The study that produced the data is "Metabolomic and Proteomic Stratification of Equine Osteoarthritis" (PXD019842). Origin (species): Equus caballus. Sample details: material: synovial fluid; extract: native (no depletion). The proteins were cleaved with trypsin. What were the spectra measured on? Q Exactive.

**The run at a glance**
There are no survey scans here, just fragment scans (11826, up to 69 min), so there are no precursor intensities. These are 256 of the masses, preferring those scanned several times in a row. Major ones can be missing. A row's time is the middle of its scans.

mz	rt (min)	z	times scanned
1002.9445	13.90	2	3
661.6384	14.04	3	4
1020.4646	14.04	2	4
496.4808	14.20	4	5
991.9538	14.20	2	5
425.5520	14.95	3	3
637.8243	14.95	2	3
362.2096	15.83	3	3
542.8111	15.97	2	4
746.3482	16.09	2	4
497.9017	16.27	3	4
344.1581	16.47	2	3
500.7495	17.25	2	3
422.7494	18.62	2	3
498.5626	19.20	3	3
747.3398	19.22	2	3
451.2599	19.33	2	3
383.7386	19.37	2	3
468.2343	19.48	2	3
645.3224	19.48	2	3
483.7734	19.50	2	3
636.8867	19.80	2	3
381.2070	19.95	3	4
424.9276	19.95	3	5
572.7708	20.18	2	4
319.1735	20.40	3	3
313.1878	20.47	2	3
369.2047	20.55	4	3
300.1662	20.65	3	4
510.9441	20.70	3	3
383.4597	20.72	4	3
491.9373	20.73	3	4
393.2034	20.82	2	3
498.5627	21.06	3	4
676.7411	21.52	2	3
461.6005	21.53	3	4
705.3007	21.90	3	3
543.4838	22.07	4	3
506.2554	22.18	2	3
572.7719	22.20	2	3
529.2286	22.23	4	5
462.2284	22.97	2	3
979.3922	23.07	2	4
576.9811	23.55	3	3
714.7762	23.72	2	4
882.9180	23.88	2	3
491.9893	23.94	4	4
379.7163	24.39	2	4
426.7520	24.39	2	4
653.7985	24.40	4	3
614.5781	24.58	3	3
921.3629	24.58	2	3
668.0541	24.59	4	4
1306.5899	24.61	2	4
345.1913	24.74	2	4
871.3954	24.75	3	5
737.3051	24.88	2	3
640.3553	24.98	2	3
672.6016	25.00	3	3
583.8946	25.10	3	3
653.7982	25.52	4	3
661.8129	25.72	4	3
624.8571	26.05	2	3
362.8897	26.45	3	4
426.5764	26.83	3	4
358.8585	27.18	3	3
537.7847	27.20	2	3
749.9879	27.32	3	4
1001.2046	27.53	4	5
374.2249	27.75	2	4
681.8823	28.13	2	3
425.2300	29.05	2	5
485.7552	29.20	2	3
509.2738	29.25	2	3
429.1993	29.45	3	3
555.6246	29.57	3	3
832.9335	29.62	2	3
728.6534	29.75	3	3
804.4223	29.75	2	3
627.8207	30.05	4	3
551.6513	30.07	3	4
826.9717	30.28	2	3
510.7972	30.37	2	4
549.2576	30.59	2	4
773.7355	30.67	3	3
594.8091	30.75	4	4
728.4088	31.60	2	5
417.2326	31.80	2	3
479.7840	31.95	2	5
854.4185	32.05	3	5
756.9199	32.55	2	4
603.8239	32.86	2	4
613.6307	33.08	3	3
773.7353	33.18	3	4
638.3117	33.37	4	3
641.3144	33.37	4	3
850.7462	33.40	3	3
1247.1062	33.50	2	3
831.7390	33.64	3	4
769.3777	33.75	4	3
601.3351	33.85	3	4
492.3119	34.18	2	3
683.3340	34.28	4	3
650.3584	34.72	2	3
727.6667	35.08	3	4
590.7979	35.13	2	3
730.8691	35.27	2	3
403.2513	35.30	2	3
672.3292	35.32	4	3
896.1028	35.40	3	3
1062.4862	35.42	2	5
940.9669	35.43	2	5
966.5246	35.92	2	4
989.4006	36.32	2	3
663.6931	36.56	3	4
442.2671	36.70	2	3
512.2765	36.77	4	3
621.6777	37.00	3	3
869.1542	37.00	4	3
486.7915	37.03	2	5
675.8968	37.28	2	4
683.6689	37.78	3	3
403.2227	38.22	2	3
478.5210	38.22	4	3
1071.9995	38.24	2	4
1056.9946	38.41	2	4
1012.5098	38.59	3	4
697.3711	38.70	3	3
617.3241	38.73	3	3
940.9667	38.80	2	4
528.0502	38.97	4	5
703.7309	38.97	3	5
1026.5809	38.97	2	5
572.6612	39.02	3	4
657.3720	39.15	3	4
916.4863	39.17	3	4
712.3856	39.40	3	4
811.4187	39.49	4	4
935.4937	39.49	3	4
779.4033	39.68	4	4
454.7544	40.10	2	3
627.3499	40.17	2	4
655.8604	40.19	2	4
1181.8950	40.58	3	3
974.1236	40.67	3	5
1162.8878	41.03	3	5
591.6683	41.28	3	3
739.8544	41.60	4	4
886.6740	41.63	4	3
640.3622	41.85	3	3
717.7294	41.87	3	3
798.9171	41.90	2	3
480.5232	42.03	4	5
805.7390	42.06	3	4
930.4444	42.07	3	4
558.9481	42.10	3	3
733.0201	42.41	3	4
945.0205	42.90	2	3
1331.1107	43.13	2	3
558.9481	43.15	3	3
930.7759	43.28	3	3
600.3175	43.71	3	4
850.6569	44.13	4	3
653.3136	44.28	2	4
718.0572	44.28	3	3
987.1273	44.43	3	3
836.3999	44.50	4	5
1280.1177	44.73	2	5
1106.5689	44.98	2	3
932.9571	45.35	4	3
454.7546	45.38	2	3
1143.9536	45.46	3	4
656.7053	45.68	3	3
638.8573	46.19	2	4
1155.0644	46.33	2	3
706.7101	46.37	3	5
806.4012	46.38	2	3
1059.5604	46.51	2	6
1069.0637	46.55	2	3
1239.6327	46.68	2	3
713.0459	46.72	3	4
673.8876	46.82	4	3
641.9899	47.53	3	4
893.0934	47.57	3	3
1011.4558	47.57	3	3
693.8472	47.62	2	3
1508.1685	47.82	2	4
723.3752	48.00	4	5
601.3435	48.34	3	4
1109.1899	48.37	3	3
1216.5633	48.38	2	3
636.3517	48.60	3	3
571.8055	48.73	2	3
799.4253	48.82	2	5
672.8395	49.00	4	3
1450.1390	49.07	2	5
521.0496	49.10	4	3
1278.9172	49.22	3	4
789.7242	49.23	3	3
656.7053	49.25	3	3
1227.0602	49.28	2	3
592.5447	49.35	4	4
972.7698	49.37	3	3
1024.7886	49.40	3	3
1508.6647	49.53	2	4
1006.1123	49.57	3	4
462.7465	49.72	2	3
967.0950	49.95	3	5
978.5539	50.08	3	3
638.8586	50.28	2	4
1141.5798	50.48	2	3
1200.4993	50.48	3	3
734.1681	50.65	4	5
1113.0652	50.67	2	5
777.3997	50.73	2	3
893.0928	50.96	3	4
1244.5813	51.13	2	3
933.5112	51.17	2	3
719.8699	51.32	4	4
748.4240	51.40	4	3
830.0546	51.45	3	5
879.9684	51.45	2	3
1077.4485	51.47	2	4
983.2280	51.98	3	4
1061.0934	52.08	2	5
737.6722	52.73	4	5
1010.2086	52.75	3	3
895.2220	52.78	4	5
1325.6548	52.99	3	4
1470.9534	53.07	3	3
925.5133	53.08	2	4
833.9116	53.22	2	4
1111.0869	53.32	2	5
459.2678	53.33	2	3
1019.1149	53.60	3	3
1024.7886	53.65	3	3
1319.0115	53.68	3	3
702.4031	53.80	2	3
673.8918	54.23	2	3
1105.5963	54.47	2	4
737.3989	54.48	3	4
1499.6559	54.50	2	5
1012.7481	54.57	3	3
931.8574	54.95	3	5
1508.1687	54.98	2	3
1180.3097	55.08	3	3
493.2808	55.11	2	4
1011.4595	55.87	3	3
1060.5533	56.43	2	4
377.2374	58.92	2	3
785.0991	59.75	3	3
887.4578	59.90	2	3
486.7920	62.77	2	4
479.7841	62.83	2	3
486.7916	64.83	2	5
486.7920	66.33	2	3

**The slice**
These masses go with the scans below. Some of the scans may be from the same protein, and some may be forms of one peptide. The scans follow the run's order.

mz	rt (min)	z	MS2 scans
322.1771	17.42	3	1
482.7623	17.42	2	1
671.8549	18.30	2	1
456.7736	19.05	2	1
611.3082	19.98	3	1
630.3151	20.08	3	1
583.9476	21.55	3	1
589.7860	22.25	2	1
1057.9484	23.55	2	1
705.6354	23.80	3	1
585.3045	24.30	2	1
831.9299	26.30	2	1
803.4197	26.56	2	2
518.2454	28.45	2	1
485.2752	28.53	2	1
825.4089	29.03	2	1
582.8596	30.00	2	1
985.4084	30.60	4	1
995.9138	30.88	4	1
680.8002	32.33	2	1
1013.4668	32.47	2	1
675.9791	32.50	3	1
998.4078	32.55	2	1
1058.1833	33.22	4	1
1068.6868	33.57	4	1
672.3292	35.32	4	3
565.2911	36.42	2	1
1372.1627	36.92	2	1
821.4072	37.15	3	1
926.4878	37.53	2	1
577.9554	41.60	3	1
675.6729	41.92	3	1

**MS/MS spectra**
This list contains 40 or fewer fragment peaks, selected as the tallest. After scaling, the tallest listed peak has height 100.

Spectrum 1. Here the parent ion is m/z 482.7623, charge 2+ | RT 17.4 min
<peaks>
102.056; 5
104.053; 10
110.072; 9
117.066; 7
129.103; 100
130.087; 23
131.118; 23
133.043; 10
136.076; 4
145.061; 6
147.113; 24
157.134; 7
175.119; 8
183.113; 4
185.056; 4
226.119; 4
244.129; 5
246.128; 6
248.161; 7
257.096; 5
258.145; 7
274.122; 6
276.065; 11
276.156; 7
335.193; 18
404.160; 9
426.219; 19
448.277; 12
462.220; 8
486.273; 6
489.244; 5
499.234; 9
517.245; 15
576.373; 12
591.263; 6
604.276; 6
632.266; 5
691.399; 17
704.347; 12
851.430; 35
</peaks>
Leading candidate: IC[Carbamidomethyl]DKLSTK
Conf.: firm
Not ruled out: none found
Annotated peaks: y_1-H2O (129.103); y_7 (851.430); y_1 (147.113); y_1-NH3 (130.087); y_7²⁺ (426.219); y_3 (335.193); y_6 (691.399); b_4 (517.245); y_5 (576.373); y_4 (448.277); internal-C[Carbamidomethyl]D (276.065); Imm-C(cam) (133.043); internal-C[Carbamidomethyl]DK (404.160); b_4-H2O (499.234); y_2 (248.161); b_2 (274.122); a_2 (246.128); internal-DK (244.129)

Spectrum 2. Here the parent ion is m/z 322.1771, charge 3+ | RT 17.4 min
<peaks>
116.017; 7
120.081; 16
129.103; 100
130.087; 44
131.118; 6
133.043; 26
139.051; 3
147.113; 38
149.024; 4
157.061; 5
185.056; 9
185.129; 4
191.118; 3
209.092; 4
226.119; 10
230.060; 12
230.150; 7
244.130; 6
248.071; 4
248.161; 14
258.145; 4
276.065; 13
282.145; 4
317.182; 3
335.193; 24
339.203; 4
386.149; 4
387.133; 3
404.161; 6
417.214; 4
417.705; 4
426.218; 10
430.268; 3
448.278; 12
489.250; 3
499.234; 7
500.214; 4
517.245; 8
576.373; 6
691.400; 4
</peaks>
The same neutral mass as scan 1, at another charge and at about the same time. Shared peaks include that scan's b_4, y_1, y_2, y_3, y_4, y_5, y_6 and y_7²⁺.
Leading candidate: IC[Carbamidomethyl]DKLSTK
Conf.: firm
Not ruled out: none found
Annotated peaks: y_1-H2O (129.103); y_1-NH3 (130.087); y_1 (147.113); Imm-C(cam) (133.043); y_3 (335.193); y_2 (248.161); internal-C[Carbamidomethyl]D (276.065); y_4 (448.278); y_7²⁺ (426.218); b_4 (517.245); y_2-H2O (230.150); b_4-H2O (499.234); y_5 (576.373); internal-C[Carbamidomethyl]DK (404.161); internal-DK (244.130); internal-C[Carbamidomethyl]D-CO (248.071); b_4-NH3 (500.214); y_7-H2O²⁺ (417.214); y_6 (691.400); y_7-NH3²⁺ (417.705); a_4 (489.250); y_4-H2O (430.268); y_3-H2O (317.182)

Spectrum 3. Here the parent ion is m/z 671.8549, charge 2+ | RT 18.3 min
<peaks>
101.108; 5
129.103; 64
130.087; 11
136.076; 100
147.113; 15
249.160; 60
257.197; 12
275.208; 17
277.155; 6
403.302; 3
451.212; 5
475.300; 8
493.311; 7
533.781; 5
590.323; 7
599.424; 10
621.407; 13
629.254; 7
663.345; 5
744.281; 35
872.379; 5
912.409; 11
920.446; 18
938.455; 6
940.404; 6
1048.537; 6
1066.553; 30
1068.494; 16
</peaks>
Leading candidate: YLGGTDDPVKKK and a sodium ion in place of a proton (+21.982 Da), position not fixed by the fragments
Conf.: good
Not ruled out: none found
Annotated peaks: Imm-Y (136.076); y_1-H2O (129.103); a_2 (249.160); b_7 (744.281); y_10 (1066.553); y_2 (275.208); b_10 (1068.494); y_1 (147.113); y_2-H2O (257.197); a_9 (912.409); y_1-NH3 (130.087); y_5 (599.424); y_11²⁺ (590.323); b_6 (629.254); b_2 (277.155); b_9 (940.404); y_10-H2O (1048.537); Imm-K (101.108); p-NH3²⁺ (663.345); y_10²⁺ (533.781); y_3 (403.302)

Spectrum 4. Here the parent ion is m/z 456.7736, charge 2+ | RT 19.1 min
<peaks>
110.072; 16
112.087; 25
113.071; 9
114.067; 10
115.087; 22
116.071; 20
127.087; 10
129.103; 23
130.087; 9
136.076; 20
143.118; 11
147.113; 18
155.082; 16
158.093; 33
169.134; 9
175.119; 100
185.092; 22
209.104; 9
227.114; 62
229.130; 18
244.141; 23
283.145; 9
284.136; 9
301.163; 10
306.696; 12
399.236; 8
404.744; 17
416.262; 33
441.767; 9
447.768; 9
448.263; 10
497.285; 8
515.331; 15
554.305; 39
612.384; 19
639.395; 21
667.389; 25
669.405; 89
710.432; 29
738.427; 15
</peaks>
Leading candidate: SRGPVGLAR
Conf.: firm
Not ruled out: none found
Annotated peaks: y_1 (175.119); y_7 (669.405); b_2-NH3 (227.114); b_6 (554.305); y_1-NH3 (158.093); y_4 (416.262); a_8 (710.432); Imm-R-NH3 (112.087); b_7 (667.389); b_2 (244.141); a_7 (639.395); y_6 (612.384); y_2-NH3 (229.130); y_8-NH3²⁺ (404.744); internal-GP (155.082); b_8 (738.427); y_5 (515.331); y_6²⁺ (306.696); p-NH3²⁺ (448.263); b_3 (301.163); internal-GP-CO (127.087); p-H2O²⁺ (447.768); b_3-NH3 (284.136); b_5 (497.285); y_4-NH3 (399.236)

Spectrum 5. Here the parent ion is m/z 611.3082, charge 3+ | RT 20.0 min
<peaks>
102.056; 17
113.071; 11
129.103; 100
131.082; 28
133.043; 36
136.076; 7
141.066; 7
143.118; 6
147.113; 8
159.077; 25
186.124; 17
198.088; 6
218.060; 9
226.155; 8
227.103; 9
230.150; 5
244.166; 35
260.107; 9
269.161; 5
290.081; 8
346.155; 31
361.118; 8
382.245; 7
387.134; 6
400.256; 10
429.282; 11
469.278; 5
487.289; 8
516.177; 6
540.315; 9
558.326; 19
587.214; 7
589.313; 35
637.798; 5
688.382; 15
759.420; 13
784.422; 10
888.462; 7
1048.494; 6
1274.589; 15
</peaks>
Leading candidate: ASGTKLPEC[Carbamidomethyl]EAVC[Carbamidomethyl]GKPK
Conf.: firm
Not ruled out: none found
Annotated peaks: y_1-H2O (129.103); Imm-C(cam) (133.043); y_5 (589.313); y_2 (244.166); internal-C[Carbamidomethyl]GK (346.155); a_2 (131.082); b_2 (159.077); b_6 (558.326); Imm-E (102.056); internal-GK (186.124); y_6 (688.382); y_11 (1274.589); y_7 (759.420); y_4 (429.282); internal-GTKL (400.256); b_8 (784.422); internal-C[Carbamidomethyl]G (218.060); b_6-H2O (540.315); internal-VC[Carbamidomethyl] (260.107); internal-PE (227.103); internal-EC[Carbamidomethyl] (290.081); y_2-H2O (226.155); y_1 (147.113); internal-C[Carbamidomethyl]EA (361.118); internal-PEC[Carbamidomethyl]EA (587.214); b_2-H2O (141.066); y_8 (888.462); internal-PEC[Carbamidomethyl] (387.134); b_3-H2O (198.088); internal-PEC[Carbamidomethyl]E (516.177); y_9 (1048.494); y_11²⁺ (637.798); internal-TK (230.150)

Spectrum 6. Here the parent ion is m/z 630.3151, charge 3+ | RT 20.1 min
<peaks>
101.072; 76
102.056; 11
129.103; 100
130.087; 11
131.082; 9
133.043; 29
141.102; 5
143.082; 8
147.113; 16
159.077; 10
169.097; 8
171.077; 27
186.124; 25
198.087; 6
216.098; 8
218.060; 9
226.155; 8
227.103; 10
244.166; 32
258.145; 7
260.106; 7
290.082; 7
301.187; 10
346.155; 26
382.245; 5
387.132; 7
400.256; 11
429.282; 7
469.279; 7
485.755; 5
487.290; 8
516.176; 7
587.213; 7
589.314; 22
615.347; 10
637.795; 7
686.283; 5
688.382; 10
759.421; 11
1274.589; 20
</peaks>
Leading candidate: ASGTK[Carbamidomethyl]LPEC[Carbamidomethyl]EAVC[Carbamidomethyl]GKPK
Conf.: speculative
Not ruled out: [Carbamidomethyl]-ASGTKLPEC[Carbamidomethyl]EAVC[Carbamidomethyl]GKPK (speculative)
The doubt is over which residue is modified.
Annotated peaks (best match): y_1-H2O (129.103); y_2 (244.166); Imm-C(cam) (133.043); internal-C[Carbamidomethyl]GK (346.155); y_5 (589.314); y_11 (1274.589); y_1 (147.113); y_7 (759.421); y_1-NH3 (130.087); Imm-E (102.056); internal-TK[Carbamidomethyl]L (400.256); y_6 (688.382); b_6 (615.347); b_2 (159.077); a_2 (131.082); y_2-H2O (226.155); b_3 (216.098); y_4 (429.282); internal-PEC[Carbamidomethyl]EA (587.213); internal-PEC[Carbamidomethyl] (387.132); y_11²⁺ (637.795); internal-PEC[Carbamidomethyl]E (516.176); b_3-H2O (198.087); internal-PEC[Carbamidomethyl]EAV (686.283); internal-TK[Carbamidomethyl]L-H2O (382.245)

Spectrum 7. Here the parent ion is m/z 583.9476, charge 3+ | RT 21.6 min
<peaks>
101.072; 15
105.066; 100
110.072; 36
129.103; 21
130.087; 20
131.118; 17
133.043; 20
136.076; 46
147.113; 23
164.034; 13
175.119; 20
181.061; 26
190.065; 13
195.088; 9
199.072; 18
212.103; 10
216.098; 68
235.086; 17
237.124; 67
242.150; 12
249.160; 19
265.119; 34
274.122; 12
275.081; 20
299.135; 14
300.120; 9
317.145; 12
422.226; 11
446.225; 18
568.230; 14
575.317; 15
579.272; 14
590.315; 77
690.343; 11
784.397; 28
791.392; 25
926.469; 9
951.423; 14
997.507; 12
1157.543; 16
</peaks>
Leading candidate: SQTYIC[Carbamidomethyl]NVGHPASSTK
Conf.: fair
Not ruled out: none found
Annotated peaks: y_6 (590.315); b_2 (216.098); internal-TY-CO (237.124); Imm-Y (136.076); Imm-H (110.072); internal-TY (265.119); y_8 (784.397); y_1 (147.113); y_1-H2O (129.103); internal-C[Carbamidomethyl]N (275.081); y_1-NH3 (130.087); Imm-C(cam) (133.043); b_2-NH3 (199.072); y_11 (1157.543); Imm-Q (101.072); b_3-H2O (299.135); y_11²⁺ (579.272); internal-IC[Carbamidomethyl] (274.122); b_3 (317.145); y_10 (997.507); y_4 (422.226); internal-GH (195.088); b_3-NH3 (300.120)

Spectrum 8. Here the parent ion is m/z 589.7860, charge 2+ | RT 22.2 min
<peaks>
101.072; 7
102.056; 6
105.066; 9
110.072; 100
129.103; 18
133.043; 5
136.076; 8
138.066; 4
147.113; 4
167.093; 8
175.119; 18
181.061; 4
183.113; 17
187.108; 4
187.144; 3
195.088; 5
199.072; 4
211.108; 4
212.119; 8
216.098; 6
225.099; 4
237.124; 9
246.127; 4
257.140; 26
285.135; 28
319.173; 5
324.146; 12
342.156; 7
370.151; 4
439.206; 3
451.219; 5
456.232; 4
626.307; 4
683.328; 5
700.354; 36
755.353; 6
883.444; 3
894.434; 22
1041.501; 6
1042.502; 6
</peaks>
Leading candidate: HFGHPFHSGR
Conf.: firm
Not ruled out: none found
Annotated peaks: Imm-H (110.072); y_6 (700.354); b_2 (285.135); a_2 (257.140); y_8 (894.434); y_1 (175.119); b_3-H2O (324.146); internal-GH-CO (167.093); b_3 (342.156); y_9 13C (1042.502); y_9 (1041.501); internal-GH (195.088); y_6-NH3 (683.328); y_3 (319.173); y_4 (456.232); internal-HS (225.099); y_4-NH3 (439.206)

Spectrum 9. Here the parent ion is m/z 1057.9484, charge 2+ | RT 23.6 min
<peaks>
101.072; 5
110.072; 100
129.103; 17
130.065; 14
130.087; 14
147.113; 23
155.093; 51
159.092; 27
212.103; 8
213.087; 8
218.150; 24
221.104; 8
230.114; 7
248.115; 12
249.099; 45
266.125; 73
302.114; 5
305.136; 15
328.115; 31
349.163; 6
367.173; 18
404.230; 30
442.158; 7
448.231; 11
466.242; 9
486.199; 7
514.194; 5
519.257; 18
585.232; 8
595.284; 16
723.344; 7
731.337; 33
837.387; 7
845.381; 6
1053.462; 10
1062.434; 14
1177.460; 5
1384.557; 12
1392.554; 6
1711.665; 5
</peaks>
Leading candidate: HQTVEQNTDGC[Carbamidomethyl]NPDDWAK
Conf.: firm
Not ruled out: none found
Annotated peaks: Imm-H (110.072); b_2 (266.125); b_2-NH3 (249.099); y_6 (731.337); internal-PDD (328.115); y_3 (404.230); Imm-W (159.092); y_2 (218.150); y_1 (147.113); y_4 (519.257); b_3 (367.173); y_1-H2O (129.103); b_5 (595.284); y_9 (1062.434); y_1-NH3 (130.087); b_12 (1384.557); b_2-H2O (248.115); b_4-H2O (448.231); b_9 (1053.462); b_4 (466.242); internal-PDDWA (585.232); internal-PD (213.087); internal-NP (212.103); b_6 (723.344); internal-QT (230.114); internal-NPDD (442.158); b_7 (837.387); b_3-H2O (349.163); y_7 (845.381); y_12 (1392.554); internal-PDDW (514.194); Imm-Q (101.072); b_15 (1711.665); internal-DW (302.114); y_10 (1177.460)

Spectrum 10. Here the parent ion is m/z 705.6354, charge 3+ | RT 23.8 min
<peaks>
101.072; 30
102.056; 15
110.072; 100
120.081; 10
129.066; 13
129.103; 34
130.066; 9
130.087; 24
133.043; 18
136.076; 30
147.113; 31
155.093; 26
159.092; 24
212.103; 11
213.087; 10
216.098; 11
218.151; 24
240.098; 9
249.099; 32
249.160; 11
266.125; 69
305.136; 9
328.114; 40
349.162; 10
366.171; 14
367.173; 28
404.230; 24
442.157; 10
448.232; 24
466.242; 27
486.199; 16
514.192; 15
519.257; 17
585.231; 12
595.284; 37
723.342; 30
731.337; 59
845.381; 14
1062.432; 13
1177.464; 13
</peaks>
The same neutral mass as scan 9, at another charge and at about the same time. Recurring here: scan 9's y_1, y_2, y_3, y_4, y_6, y_7, y_9 and y_10.
Leading candidate: HQTVEQNTDGC[Carbamidomethyl]NPDDWAK
Conf.: firm
Not ruled out: none found
Annotated peaks: Imm-H (110.072); b_2 (266.125); y_6 (731.337); internal-PDD (328.114); b_5 (595.284); y_1-H2O (129.103); b_2-NH3 (249.099); y_1 (147.113); Imm-Q (101.072); b_6 (723.342); b_3 (367.173); b_4 (466.242); Imm-W (159.092); b_4-H2O (448.232); y_1-NH3 (130.087); y_2 (218.151); y_3 (404.230); Imm-C(cam) (133.043); y_4 (519.257); Imm-E (102.056); internal-PDDW (514.192); y_7 (845.381); y_6²⁺ (366.171); y_9 (1062.432); y_10 (1177.464); internal-PDDWA (585.231); internal-NP (212.103); internal-NT (216.098); internal-NPDD (442.157); internal-PD (213.087); b_3-H2O (349.162)

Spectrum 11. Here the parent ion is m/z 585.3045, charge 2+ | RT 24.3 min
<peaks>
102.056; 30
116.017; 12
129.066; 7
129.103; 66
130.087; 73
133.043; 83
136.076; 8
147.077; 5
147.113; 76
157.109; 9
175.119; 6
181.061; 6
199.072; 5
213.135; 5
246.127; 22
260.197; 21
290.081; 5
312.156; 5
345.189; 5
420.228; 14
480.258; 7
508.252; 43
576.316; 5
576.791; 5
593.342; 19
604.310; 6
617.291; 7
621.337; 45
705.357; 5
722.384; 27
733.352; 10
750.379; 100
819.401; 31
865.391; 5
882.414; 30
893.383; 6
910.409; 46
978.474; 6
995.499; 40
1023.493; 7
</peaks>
Leading candidate: RTSYLEC[Carbamidomethyl]IK
Conf.: firm
Not ruled out: none found
Annotated peaks: b_6 (750.379); Imm-C(cam) (133.043); y_1 (147.113); y_1-NH3 (130.087); y_1-H2O (129.103); b_7 (910.409); b_5 (621.337); b_4 (508.252); a_8 (995.499); a_7 (882.414); Imm-E (102.056); a_6 (722.384); y_2 (260.197); a_5 (593.342); y_3 (420.228); b_6-NH3 (733.352); Imm-Y (136.076); a_4 (480.258); b_8 (1023.493); b_7-NH3 (893.383); b_5-NH3 (604.310); p-NH3²⁺ (576.791); b_3 (345.189); internal-EC[Carbamidomethyl] (290.081)

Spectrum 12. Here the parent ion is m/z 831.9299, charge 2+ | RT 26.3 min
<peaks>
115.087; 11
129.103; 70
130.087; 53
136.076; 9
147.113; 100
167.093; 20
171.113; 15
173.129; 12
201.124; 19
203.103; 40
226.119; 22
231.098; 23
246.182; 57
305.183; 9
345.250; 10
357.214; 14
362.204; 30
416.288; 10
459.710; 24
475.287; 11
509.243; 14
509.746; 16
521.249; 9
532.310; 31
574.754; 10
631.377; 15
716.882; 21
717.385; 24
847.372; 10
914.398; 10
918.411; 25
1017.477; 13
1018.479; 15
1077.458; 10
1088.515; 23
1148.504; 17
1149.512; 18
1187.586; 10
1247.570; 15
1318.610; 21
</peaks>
Leading candidate: TEPQTH[Carbamidomethyl]YYAVAVVK
Conf.: fair
Not ruled out: none found
Annotated peaks: y_1 (147.113); y_1-H2O (129.103); y_2 (246.182); y_1-NH3 (130.087); a_2 (203.103); y_12²⁺ 13C (717.385); b_2 (231.098); internal-PQ (226.119); y_12²⁺ (716.882); b_11 (1318.610); b_9 13C (1149.512); b_9 (1148.504); internal-AV (171.113); b_10 (1247.570); b_9²⁺ (574.754); y_4 (416.288); b_8 (1077.458); y_3 (345.250); internal-PQTH[Carbamidomethyl]YY (847.372); b_7 (914.398); internal-PQTH[Carbamidomethyl] (521.249); Imm-Y (136.076)

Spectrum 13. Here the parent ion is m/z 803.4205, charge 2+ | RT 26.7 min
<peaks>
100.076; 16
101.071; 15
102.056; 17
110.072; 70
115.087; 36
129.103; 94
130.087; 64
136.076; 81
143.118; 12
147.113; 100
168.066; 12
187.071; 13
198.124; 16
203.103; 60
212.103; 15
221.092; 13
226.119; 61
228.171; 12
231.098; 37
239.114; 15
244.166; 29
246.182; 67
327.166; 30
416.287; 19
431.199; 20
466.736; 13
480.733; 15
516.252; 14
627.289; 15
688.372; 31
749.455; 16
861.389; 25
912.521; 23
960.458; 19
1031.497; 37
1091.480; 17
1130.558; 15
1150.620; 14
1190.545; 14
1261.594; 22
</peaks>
Leading candidate: TEPQTHYYAVAVVK
Conf.: firm
Not ruled out: none found
Annotated peaks: y_1 (147.113); y_1-H2O (129.103); Imm-Y (136.076); Imm-H (110.072); y_2 (246.182); y_1-NH3 (130.087); internal-PQ (226.119); a_2 (203.103); b_2 (231.098); y_12²⁺ (688.372); internal-PQT (327.166); y_8 (912.521); b_11 (1261.594); y_4 (416.287); Imm-E (102.056); b_9 (1091.480); internal-PQ-CO (198.124); y_7 (749.455); internal-TH (239.114); Imm-Q (101.071); internal-PQTHY (627.289); y_10 (1150.620); b_10 (1190.545); y_2-H2O (228.171)

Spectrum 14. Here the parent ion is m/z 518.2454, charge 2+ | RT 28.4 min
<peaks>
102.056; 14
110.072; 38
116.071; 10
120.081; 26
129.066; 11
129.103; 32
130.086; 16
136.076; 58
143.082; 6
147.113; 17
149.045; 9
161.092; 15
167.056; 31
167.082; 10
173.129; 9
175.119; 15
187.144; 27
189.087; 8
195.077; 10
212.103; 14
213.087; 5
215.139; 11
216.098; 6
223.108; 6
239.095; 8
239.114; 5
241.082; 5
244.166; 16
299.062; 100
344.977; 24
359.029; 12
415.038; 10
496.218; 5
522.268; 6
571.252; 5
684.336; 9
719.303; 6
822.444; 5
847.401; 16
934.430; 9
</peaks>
Leading candidate: TSYLEC[Carbamidomethyl]IK and a sodium ion in place of a proton (+21.982 Da), position not fixed by the fragments
Conf.: good
Not ruled out: none found
Annotated peaks: Imm-Y (136.076); y_1-H2O (129.103); y_1 (147.113); y_6 (847.401); y_1-NH3 (130.086); a_2 (161.092); y_5 (684.336); y_7 (934.430); b_2 (189.087); y_4 (571.252)

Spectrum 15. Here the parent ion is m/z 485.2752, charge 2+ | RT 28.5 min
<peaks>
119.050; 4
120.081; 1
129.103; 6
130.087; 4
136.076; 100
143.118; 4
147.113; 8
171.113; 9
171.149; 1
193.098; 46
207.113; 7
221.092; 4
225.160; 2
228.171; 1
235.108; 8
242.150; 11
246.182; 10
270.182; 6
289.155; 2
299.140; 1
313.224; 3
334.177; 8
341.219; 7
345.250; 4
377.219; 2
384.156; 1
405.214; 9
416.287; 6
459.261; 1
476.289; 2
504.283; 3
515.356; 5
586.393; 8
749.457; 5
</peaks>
Compared with scan 13, the neutral mass is about 636.29 Da lighter. Shared peaks include scan 13's y_1, y_2, y_4 and y_7.
Leading candidate: [Carbamidomethyl]-YYAVAVVK
Conf.: good
Not ruled out: none found
Annotated peaks: Imm-Y (136.076); a_1 (193.098); internal-AVA (242.150); y_2 (246.182); internal-YAVA (405.214); internal-AV (171.113); internal-YA (235.108); y_6 (586.393); internal-YAV (334.177); y_1 (147.113); internal-AVAV (341.219); internal-YA-CO (207.113); y_4 (416.287); internal-VAV (270.182); y_1-H2O (129.103); y_7 (749.457); y_5 (515.356); b_1 (221.092); y_3 (345.250); internal-AV-CO (143.118); y_1-NH3 (130.087); b_2 (384.156); y_2-H2O (228.171)

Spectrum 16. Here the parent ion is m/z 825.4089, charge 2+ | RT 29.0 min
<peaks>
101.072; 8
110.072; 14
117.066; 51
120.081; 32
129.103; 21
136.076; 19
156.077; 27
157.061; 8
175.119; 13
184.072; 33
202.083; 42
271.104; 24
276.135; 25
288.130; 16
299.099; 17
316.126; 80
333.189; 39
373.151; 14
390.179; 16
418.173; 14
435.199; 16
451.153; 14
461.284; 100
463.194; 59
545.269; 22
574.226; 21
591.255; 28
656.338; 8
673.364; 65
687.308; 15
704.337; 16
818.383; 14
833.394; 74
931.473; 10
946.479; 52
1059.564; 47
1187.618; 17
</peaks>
Leading candidate: [Carbamidomethyl]-SGNFQLLC[Carbamidomethyl]PDGTRK
Conf.: fair
Not ruled out: none found
Annotated peaks: y_4 (461.284); b_3 (316.126); y_7 (833.394); y_6 (673.364); b_4 (463.194); y_8 (946.479); a_1 (117.066); y_9 (1059.564); b_2 (202.083); b_2-H2O (184.072); Imm-F (120.081); b_5 (591.255); internal-FQ (276.135); y_1-H2O (129.103); b_5-NH3 (574.226); b_3-NH3 (299.099); y_10 (1187.618); a_3 (288.130); a_4 (435.199); internal-NFQ (390.179); b_6 (704.337); b_6-NH3 (687.308); y_6-NH3 (656.338); Imm-Q (101.072)

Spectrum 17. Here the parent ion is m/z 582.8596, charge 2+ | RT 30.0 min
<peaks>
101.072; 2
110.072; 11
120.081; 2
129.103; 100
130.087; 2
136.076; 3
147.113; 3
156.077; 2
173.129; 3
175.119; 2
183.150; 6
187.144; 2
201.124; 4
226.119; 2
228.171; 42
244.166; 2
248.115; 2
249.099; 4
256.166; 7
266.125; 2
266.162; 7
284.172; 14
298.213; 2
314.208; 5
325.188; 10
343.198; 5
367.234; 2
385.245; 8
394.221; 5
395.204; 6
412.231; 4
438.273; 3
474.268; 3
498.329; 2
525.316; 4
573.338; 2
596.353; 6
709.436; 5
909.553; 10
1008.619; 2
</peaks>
Leading candidate: none found

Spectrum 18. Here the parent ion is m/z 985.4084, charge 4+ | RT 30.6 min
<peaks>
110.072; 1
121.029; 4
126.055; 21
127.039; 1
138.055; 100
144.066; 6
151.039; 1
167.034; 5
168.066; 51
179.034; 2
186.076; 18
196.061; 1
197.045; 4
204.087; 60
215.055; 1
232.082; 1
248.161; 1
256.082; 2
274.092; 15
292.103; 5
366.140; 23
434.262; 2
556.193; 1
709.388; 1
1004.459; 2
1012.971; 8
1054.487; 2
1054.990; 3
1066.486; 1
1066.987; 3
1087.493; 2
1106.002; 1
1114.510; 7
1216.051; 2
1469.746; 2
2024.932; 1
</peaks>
Leading candidate: N[Glycan:HexNAc4Hex5NeuAc1]GSHC[Carbamidomethyl]PDKFC[Carbamidomethyl]LFQSVTK
Conf.: good
Not ruled out: none found
Annotated peaks: HexNAc fragment oxonium (138.055); HexNAc oxonium (204.087); HexNAc-2H2O oxonium (168.066); HexHexNAc oxonium (366.140); HexNAc-H2O oxonium (186.076); NeuAc-H2O oxonium (274.092); Y0²⁺ (1012.971); Y1²⁺ (1114.510); HexNAc fragment oxonium (144.066); NeuAc oxonium (292.103); y_12 (1469.746); y_4 (434.262); Y2²⁺ (1216.051); b_5 (556.193); Y0 (2024.932); Imm-H (110.072); y_2 (248.161); y_6 (709.388)

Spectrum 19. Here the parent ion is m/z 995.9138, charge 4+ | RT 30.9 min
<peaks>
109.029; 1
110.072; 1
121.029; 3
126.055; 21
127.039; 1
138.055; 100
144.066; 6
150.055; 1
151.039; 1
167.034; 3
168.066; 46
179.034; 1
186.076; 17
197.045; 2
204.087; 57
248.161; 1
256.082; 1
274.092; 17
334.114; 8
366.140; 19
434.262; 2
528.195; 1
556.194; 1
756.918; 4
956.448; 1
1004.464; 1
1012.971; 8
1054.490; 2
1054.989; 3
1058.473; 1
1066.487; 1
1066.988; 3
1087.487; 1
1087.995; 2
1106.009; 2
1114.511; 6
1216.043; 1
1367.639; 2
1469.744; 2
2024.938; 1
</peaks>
Leading candidate: unknown

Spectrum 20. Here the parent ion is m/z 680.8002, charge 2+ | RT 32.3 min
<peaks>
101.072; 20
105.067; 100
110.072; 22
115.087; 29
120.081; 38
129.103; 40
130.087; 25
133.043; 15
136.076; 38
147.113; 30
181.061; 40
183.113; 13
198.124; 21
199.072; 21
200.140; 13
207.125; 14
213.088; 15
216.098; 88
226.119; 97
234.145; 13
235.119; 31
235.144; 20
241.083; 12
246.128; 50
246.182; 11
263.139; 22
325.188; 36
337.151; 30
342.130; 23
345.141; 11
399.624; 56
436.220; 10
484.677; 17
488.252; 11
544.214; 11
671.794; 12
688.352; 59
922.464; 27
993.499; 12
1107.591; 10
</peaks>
Leading candidate: C[Carbamidomethyl]LADGAGDVAFVK plus a calcium ion in place of two protons (+37.947 Da), site not determined
Conf.: speculative
Not ruled out: none found
Annotated peaks: a_2 (246.128); y_1-H2O (129.103); Imm-F (120.081); y_1 (147.113); y_1-NH3 (130.087); a_1 (133.043); p-H2O²⁺ (671.794); y_2 (246.182)

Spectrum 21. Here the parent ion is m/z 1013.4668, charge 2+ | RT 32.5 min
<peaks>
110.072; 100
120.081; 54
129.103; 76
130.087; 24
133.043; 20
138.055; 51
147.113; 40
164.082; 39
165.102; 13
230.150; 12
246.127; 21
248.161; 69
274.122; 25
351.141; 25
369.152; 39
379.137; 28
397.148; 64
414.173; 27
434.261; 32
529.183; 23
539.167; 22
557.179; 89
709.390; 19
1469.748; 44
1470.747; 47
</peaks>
Leading candidate: N[Deamidated]GSHC[Carbamidomethyl]PDKFC[Carbamidomethyl]LFQSVTK
Conf.: good
Not ruled out: none found
Annotated peaks: Imm-H (110.072); b_5 (557.179); y_1-H2O (129.103); y_2 (248.161); b_4 (397.148); Imm-F (120.081); y_12 13C (1470.747); y_12 (1469.748); y_1 (147.113); a_4 (369.152); y_4 (434.261); b_4-H2O (379.137); internal-C[Carbamidomethyl]L (274.122); y_1-NH3 (130.087); a_5 (529.183); b_5-H2O (539.167); internal-C[Carbamidomethyl]L-CO (246.127); Imm-C(cam) (133.043); y_6 (709.390); y_2-H2O (230.150)

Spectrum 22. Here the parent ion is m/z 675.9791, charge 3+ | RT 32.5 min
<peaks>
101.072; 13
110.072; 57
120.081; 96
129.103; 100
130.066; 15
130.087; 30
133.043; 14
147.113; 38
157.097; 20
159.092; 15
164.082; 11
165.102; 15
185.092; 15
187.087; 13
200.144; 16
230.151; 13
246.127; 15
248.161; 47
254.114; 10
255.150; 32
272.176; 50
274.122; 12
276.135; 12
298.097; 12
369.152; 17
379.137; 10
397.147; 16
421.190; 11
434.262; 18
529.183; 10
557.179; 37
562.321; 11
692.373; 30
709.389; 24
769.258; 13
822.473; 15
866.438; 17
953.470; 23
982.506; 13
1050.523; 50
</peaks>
Same neutral mass as scan 21, in a different charge state and at about the same time. The peaks in common include that scan's b_4, b_5, y_1, y_2, y_4 and y_6.
Leading candidate: N[Deamidated]GSHC[Carbamidomethyl]PDKFC[Carbamidomethyl]LFQSVTK
Conf.: firm
Not ruled out: none found
Annotated peaks: y_1-H2O (129.103); Imm-F (120.081); Imm-H (110.072); y_2 (248.161); y_1 (147.113); b_5 (557.179); y_1-NH3 (130.087); y_6 (709.389); y_4 (434.262); a_4 (369.152); b_4 (397.147); y_7 (822.473); internal-C[Carbamidomethyl]L-CO (246.127); Imm-C(cam) (133.043); b_7 (769.258); y_2-H2O (230.151); y_8 (982.506); Imm-Q (101.072); internal-FQ (276.135); internal-HC[Carbamidomethyl] (298.097); internal-C[Carbamidomethyl]L (274.122); internal-FC[Carbamidomethyl]L (421.190); y_5 (562.321); b_4-H2O (379.137); a_5 (529.183)

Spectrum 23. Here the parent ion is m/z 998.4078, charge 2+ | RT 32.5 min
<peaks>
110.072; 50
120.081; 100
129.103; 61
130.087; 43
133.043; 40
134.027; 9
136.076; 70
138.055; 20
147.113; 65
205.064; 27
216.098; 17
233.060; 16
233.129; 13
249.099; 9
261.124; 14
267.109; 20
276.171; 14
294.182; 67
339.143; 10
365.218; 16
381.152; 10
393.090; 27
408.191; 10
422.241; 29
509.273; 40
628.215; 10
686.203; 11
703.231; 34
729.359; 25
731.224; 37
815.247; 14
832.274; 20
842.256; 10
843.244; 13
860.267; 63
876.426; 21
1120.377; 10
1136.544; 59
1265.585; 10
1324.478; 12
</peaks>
Leading candidate: unassigned

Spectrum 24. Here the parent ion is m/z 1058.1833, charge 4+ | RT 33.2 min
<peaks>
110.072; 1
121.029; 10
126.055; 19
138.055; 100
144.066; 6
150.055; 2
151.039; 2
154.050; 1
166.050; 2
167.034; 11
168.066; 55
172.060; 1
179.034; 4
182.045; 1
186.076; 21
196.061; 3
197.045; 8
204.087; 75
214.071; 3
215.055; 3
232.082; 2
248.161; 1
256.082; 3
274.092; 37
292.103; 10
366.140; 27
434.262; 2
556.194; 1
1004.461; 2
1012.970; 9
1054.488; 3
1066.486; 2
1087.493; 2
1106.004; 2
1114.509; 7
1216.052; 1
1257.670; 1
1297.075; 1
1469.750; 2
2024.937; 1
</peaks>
Leading candidate: N[Glycan:HexNAc4Hex5NeuAc2]GSHC[Carbamidomethyl]PDKFC[Carbamidomethyl]LFQSVTK
Conf.: good
Not ruled out: none found
Annotated peaks: HexNAc fragment oxonium (138.055); HexNAc oxonium (204.087); HexNAc-2H2O oxonium (168.066); NeuAc-H2O oxonium (274.092); HexHexNAc oxonium (366.140); HexNAc-H2O oxonium (186.076); NeuAc oxonium (292.103); Y0²⁺ (1012.970); Y1²⁺ (1114.509); HexNAc fragment oxonium (144.066); y_12 (1469.750); y_4 (434.262); Y0 (2024.937); Y2²⁺ (1216.052); b_5 (556.194); y_2 (248.161); y_10 (1257.670); Y3²⁺ (1297.075); Imm-H (110.072)

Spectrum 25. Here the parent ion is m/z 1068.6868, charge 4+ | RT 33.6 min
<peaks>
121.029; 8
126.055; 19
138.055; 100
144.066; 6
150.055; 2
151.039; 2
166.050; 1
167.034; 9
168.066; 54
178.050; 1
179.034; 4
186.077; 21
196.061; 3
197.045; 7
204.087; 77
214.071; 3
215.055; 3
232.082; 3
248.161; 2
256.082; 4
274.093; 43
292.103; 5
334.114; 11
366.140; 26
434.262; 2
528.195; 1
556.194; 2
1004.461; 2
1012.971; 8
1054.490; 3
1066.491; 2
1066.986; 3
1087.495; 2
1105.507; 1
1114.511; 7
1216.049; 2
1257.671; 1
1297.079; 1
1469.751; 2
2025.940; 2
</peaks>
Leading candidate: N[Glycan:HexNAc5Hex4NeuAc2]GSHC[Carbamidomethyl]PDKFC[Carbamidomethyl]LFQSVTK with an M+1 precursor
Conf.: good
Not ruled out: none found
Annotated peaks: HexNAc fragment oxonium (138.055); HexNAc oxonium (204.087); HexNAc-2H2O oxonium (168.066); NeuAc-H2O oxonium (274.093); HexHexNAc oxonium (366.140); HexNAc-H2O oxonium (186.077); Y0²⁺ (1012.971); Y1²⁺ (1114.511); HexNAc fragment oxonium (144.066); NeuAc oxonium (292.103); y_12 (1469.751); y_4 (434.262); Y2²⁺ (1216.049); b_5 (556.194); y_2 (248.161); Hex2HexNAc oxonium (528.195); Y3²⁺ (1297.079); y_10 (1257.671)

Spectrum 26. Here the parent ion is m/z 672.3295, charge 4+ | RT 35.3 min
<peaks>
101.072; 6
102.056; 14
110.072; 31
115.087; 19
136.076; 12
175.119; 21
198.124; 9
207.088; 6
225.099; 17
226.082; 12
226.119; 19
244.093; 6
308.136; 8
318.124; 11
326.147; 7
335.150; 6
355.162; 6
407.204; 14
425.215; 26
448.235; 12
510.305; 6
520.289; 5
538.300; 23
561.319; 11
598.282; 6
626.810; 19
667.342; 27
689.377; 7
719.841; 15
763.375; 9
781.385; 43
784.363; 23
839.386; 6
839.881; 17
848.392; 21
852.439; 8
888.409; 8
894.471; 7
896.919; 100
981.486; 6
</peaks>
Leading candidate: HSTVLENLPQEADRDEYQLLC[Carbamidomethyl]R
Conf.: firm
Not ruled out: none found
Annotated peaks: y_14²⁺ (896.919); b_7 (781.385); Imm-H (110.072); b_6 (667.342); b_4 (425.215); b_5 (538.300); y_12²⁺ (784.363); y_13²⁺ (848.392); y_1 (175.119); y_9²⁺ (626.810); internal-PQ (226.119); b_2 (225.099); y_13-NH3²⁺ (839.881); y_11²⁺ (719.841); b_4-H2O (407.204); Imm-E (102.056); Imm-Y (136.076); y_3 (448.235); internal-EN-H2O (226.082); y_4 (561.319); y_2-NH3 (318.124); b_7-H2O (763.375); internal-PQ-CO (198.124); y_6 (852.439); b_3-H2O (308.136); y_14-NH3²⁺ (888.409); y_5 (689.377); b_3 (326.147); b_8 (894.471); internal-EN (244.093); y_2 (335.150); b_2-H2O (207.088); y_14³⁺ (598.282); internal-PQE (355.162); Imm-Q (101.072); a_5 (510.305); y_7 (981.486); y_13-H2O²⁺ (839.386); b_5-H2O (520.289)

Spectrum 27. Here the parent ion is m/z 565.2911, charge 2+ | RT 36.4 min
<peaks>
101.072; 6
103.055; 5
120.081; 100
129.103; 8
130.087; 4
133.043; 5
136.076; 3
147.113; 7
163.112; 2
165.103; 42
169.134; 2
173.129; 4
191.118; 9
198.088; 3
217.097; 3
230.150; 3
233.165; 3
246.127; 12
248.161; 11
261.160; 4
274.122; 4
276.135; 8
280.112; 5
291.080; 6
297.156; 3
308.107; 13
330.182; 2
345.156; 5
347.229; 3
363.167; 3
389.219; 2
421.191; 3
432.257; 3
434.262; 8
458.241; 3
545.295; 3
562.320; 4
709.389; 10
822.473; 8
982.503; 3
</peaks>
Relative to scan 22, the neutral mass is about 896.35 Da lighter. The peaks in common include scan 22's y_1, y_2, y_4, y_5, y_6, y_7 and y_8.
Leading candidate: FC[Carbamidomethyl]LFQSVTK
Conf.: firm
Not ruled out: none found
Annotated peaks: Imm-F (120.081); b_2 (308.107); internal-C[Carbamidomethyl]L-CO (246.127); y_2 (248.161); y_6 (709.389); y_4 (434.262); y_7 (822.473); y_1-H2O (129.103); internal-FQ (276.135); y_1 (147.113); Imm-Q (101.072); internal-FQS-H2O (345.156); Imm-C(cam) (133.043); a_2 (280.112); internal-C[Carbamidomethyl]L (274.122); y_1-NH3 (130.087); y_5 (562.320); internal-LF (261.160); internal-LF-CO (233.165); b_3 (421.191); y_2-H2O (230.150); y_8 (982.503); internal-FQS (363.167); y_3 (347.229); y_5-NH3 (545.295); internal-LFQ (389.219)

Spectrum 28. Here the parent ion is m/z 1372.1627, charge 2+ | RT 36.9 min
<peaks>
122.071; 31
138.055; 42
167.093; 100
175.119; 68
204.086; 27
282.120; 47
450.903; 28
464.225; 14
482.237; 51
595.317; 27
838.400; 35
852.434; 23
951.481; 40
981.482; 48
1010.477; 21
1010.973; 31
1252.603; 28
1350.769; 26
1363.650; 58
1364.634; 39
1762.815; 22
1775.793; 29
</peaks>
Leading candidate: [Carbamidomethyl]-HSTVLENLPQEADRDEYQLLC[Carbamidomethyl]R
Conf.: speculative
Not ruled out: H[Carbamidomethyl]STVLENLPQEADRDEYQLLC[Carbamidomethyl]R (speculative)
The doubt is over which residue is modified.
Annotated peaks (best match): a_1 (167.093); y_1 (175.119); p-NH3²⁺ (1363.650); b_4 (482.237); y_7 (981.482); b_2 (282.120); b_8 (951.481); b_7 (838.400); y_16²⁺ 13C (1010.973); y_14-NH3 (1775.793); y_9 (1252.603); b_5 (595.317); y_6 (852.434); b_15 (1762.815); y_16²⁺ (1010.477); b_4-H2O (464.225)

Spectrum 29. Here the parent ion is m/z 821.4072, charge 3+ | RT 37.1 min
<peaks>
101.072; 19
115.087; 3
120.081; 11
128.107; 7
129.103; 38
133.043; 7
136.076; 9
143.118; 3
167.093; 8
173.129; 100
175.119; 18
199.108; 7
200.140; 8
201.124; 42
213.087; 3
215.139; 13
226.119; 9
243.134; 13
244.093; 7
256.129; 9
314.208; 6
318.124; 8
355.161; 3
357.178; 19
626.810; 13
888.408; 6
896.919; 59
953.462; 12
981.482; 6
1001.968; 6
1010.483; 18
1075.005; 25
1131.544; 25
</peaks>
Compared with scan 26, this peptide measures about 224.09 Da lighter. Recurring here: that scan's y_1, y_7, y_9²⁺ and y_14²⁺. Shifted by that mass: scan 26's b_4 to 201.124 (b_2 here), b_5 to 314.208 (b_3 here).
Leading candidate: TVLENLPQEADRDEYQLLC[Carbamidomethyl]R
Conf.: good
Not ruled out: none found
Annotated peaks: a_2 (173.129); y_14²⁺ (896.919); b_2 (201.124); y_17²⁺ (1075.005); y_18²⁺ (1131.544); Imm-Q (101.072); internal-LEN (357.178); y_16²⁺ (1010.483); y_1 (175.119); internal-LE-CO (215.139); internal-LE (243.134); y_9²⁺ (626.810); y_15²⁺ (953.462); internal-PQ (226.119); Imm-Y (136.076); y_2-NH3 (318.124); internal-EN (244.093); Imm-C(cam) (133.043); b_3 (314.208); y_7 (981.482); y_14-NH3²⁺ (888.408); y_16-NH3²⁺ (1001.968); internal-PQE (355.161)

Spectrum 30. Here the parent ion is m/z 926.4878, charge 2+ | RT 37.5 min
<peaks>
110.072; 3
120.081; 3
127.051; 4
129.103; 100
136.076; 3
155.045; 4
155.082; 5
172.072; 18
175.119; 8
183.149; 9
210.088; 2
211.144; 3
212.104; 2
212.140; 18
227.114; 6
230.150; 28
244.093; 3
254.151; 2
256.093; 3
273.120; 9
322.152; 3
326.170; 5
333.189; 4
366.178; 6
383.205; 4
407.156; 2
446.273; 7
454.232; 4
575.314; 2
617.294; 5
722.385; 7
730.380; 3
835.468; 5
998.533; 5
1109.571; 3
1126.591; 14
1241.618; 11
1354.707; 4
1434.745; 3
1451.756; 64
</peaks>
Leading candidate: GNTKPIDQYIFELSAR
Conf.: firm
Not ruled out: none found
Annotated peaks: y_12 (1451.756); internal-TK (230.150); b_2 (172.072); internal-TK-H2O (212.140); y_9 (1126.591); y_10 (1241.618); internal-PI-CO (183.149); b_3 (273.120); y_1 (175.119); y_4 (446.273); y_6 (722.385); y_8 (998.533); y_7 (835.468); internal-PIDQY (617.294); internal-PID (326.170); y_11 (1354.707); internal-PIDQ (454.232); b_4-H2O (383.205); y_3 (333.189); b_2-NH3 (155.045); internal-PI (211.144); Imm-F (120.081); internal-DQ (244.093); b_3-NH3 (256.093); y_9-NH3 (1109.571); internal-PIDQYI (730.380); Imm-Y (136.076); internal-DQY (407.156); y_5 (575.314)

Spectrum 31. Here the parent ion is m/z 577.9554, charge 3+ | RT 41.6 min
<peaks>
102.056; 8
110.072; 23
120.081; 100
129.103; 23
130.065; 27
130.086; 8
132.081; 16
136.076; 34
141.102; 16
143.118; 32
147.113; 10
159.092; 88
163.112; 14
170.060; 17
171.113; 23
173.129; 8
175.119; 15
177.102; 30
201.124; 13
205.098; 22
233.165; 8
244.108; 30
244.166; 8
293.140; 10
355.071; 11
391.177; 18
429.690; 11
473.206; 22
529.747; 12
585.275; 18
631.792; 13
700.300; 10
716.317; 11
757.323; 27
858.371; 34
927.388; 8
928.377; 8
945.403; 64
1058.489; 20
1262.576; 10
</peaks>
Leading candidate: LGIWGFLSTGDEH[Carbamidomethyl]SR
Conf.: tentative
Not ruled out: LGIWGFLSTGDE[Carbamidomethyl]HSR (speculative)
The doubt is over which residue is modified.
Annotated peaks (best match): Imm-F (120.081); Imm-W (159.092); y_8 (945.403); y_7 (858.371); a_2 (143.118); internal-WG (244.108); internal-GF-CO (177.102); y_6 (757.323); b_2 (171.113); Imm-H (110.072); y_8²⁺ (473.206); internal-GF (205.098); y_9 (1058.489); y_4 (585.275); internal-WGF (391.177); y_1 (175.119); y_11²⁺ (631.792); internal-LS (201.124); y_9²⁺ (529.747); y_12-NH3²⁺ (716.317); y_7²⁺ (429.690); y_5 (700.300); y_11 (1262.576); y_4²⁺ (293.140); y_8-NH3 (928.377); internal-LS-CO (173.129); Imm-E (102.056); y_8-H2O (927.388)

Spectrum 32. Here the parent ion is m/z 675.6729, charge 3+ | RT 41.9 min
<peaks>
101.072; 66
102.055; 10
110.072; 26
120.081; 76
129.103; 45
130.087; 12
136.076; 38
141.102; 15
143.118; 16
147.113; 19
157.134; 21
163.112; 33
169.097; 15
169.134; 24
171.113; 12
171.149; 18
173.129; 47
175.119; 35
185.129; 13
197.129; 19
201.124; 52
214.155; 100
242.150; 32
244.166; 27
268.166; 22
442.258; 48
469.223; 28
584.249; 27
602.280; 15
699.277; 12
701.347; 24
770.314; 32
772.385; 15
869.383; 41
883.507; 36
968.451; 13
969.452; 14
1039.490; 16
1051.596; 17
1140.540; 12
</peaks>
Leading candidate: [Carbamidomethyl]-AISESGVALTAVVADDYMR
Conf.: tentative
Not ruled out: AISE[Carbamidomethyl]SGVALTAVVADDYMR (speculative)
The doubt is over which residue is modified.
Annotated peaks (best match): a_2 (214.155); a_1 (101.072); internal-IS (201.124); internal-IS-CO (173.129); y_7 (869.383); Imm-Y (136.076); y_1 (175.119); y_6 (770.314); b_2 (242.150); y_3 (469.223); y_4 (584.249); b_7 (701.347); internal-AL-CO (157.134); y_9 (1039.490); internal-VA-CO (143.118); b_6 (602.280); b_8 (772.385); y_8 13C (969.452); y_8 (968.451); internal-AL (185.129); internal-VA (171.113); y_5 (699.277); y_10 (1140.540); Imm-E (102.055)

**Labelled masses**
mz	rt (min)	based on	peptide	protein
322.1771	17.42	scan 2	IC[Carbamidomethyl]DKLSTK	Vitamin D-binding protein (F6T0P6)
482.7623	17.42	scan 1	IC[Carbamidomethyl]DKLSTK	Vitamin D-binding protein (F6T0P6)
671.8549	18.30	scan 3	YLGGTDDPVKKK with a sodium ion in place of a proton (+21.982 Da); the site is not settled	Carboxylic ester hydrolase (A0A9L0SFT5) (or a close relative)
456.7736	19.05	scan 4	SRGPVGLAR	C4a anaphylatoxin (A0A9L0R7H5)
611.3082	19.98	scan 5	ASGTKLPEC[Carbamidomethyl]EAVC[Carbamidomethyl]GKPK	Haptoglobin (F6XWM5)
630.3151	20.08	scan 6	ASGTK[Carbamidomethyl]LPEC[Carbamidomethyl]EAVC[Carbamidomethyl]GKPK (only a guess)	Haptoglobin (F6XWM5), if the peptide is right
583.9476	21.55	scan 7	SQTYIC[Carbamidomethyl]NVGHPASSTK (uncertain)	-
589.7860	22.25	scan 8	HFGHPFHSGR	hrg
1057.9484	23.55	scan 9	HQTVEQNTDGC[Carbamidomethyl]NPDDWAK	a variant or close relative of TF
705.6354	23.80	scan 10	HQTVEQNTDGC[Carbamidomethyl]NPDDWAK	a variant or close relative of TF
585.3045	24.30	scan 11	RTSYLEC[Carbamidomethyl]IK	TF
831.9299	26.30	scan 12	TEPQTH[Carbamidomethyl]YYAVAVVK (uncertain)	TF, if the peptide is right
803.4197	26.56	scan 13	TEPQTHYYAVAVVK	TF
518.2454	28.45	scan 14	TSYLEC[Carbamidomethyl]IK, carrying a sodium ion in place of a proton (+21.982 Da) at an undetermined site	TF
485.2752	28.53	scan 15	[Carbamidomethyl]-YYAVAVVK	TF (or a close relative)
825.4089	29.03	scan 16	[Carbamidomethyl]-SGNFQLLC[Carbamidomethyl]PDGTRK (uncertain)	Transferrin (O97973), if the peptide is right
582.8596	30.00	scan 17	unassigned	-
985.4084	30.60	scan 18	N[Glycan:HexNAc4Hex5NeuAc1]GSHC[Carbamidomethyl]PDKFC[Carbamidomethyl]LFQSVTK	a variant or close relative of TF
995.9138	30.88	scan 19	unassigned	-
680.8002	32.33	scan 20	C[Carbamidomethyl]LADGAGDVAFVK and a calcium ion in place of two protons (+37.947 Da), position not fixed by the fragments (only a guess)	TF, if the peptide is right
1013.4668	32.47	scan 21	N[Deamidated]GSHC[Carbamidomethyl]PDKFC[Carbamidomethyl]LFQSVTK	a variant or close relative of TF
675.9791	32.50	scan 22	N[Deamidated]GSHC[Carbamidomethyl]PDKFC[Carbamidomethyl]LFQSVTK	a variant or close relative of TF
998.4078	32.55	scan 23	unassigned	-
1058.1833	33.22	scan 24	N[Glycan:HexNAc4Hex5NeuAc2]GSHC[Carbamidomethyl]PDKFC[Carbamidomethyl]LFQSVTK	a variant or close relative of TF
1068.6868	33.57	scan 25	N[Glycan:HexNAc5Hex4NeuAc2]GSHC[Carbamidomethyl]PDKFC[Carbamidomethyl]LFQSVTK with an M+1 precursor	a variant or close relative of TF
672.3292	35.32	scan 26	HSTVLENLPQEADRDEYQLLC[Carbamidomethyl]R	TF
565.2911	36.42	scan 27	FC[Carbamidomethyl]LFQSVTK	a variant or close relative of TF
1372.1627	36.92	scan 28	[Carbamidomethyl]-HSTVLENLPQEADRDEYQLLC[Carbamidomethyl]R (only a guess)	TF, if the peptide is right
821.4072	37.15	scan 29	TVLENLPQEADRDEYQLLC[Carbamidomethyl]R	TF
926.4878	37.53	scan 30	GNTKPIDQYIFELSAR	Vitamin D-binding protein (F6T0P6)
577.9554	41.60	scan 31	LGIWGFLSTGDEH[Carbamidomethyl]SR (uncertain)	Carboxylic ester hydrolase (A0A9L0SFT5), if the peptide is right
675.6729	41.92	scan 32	[Carbamidomethyl]-AISESGVALTAVVADDYMR (uncertain)	Carboxylic ester hydrolase (A0A9L0SFT5), if the peptide is right

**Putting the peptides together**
- Scans 1, 2 and 30: 2 peptides of Vitamin D-binding protein (GC, F6T0P6). These scans cover residues 299-306 and 352-367 of its 488 residues.
- Scans 9, 10, 11, 13, 14, 15, 18, 21, 22, 24, 25, 26, 27 and 29: 9 peptides of Serotransferrin (TF, P27425) or of its close relatives. Scans 12, 20 and 28 may belong here too.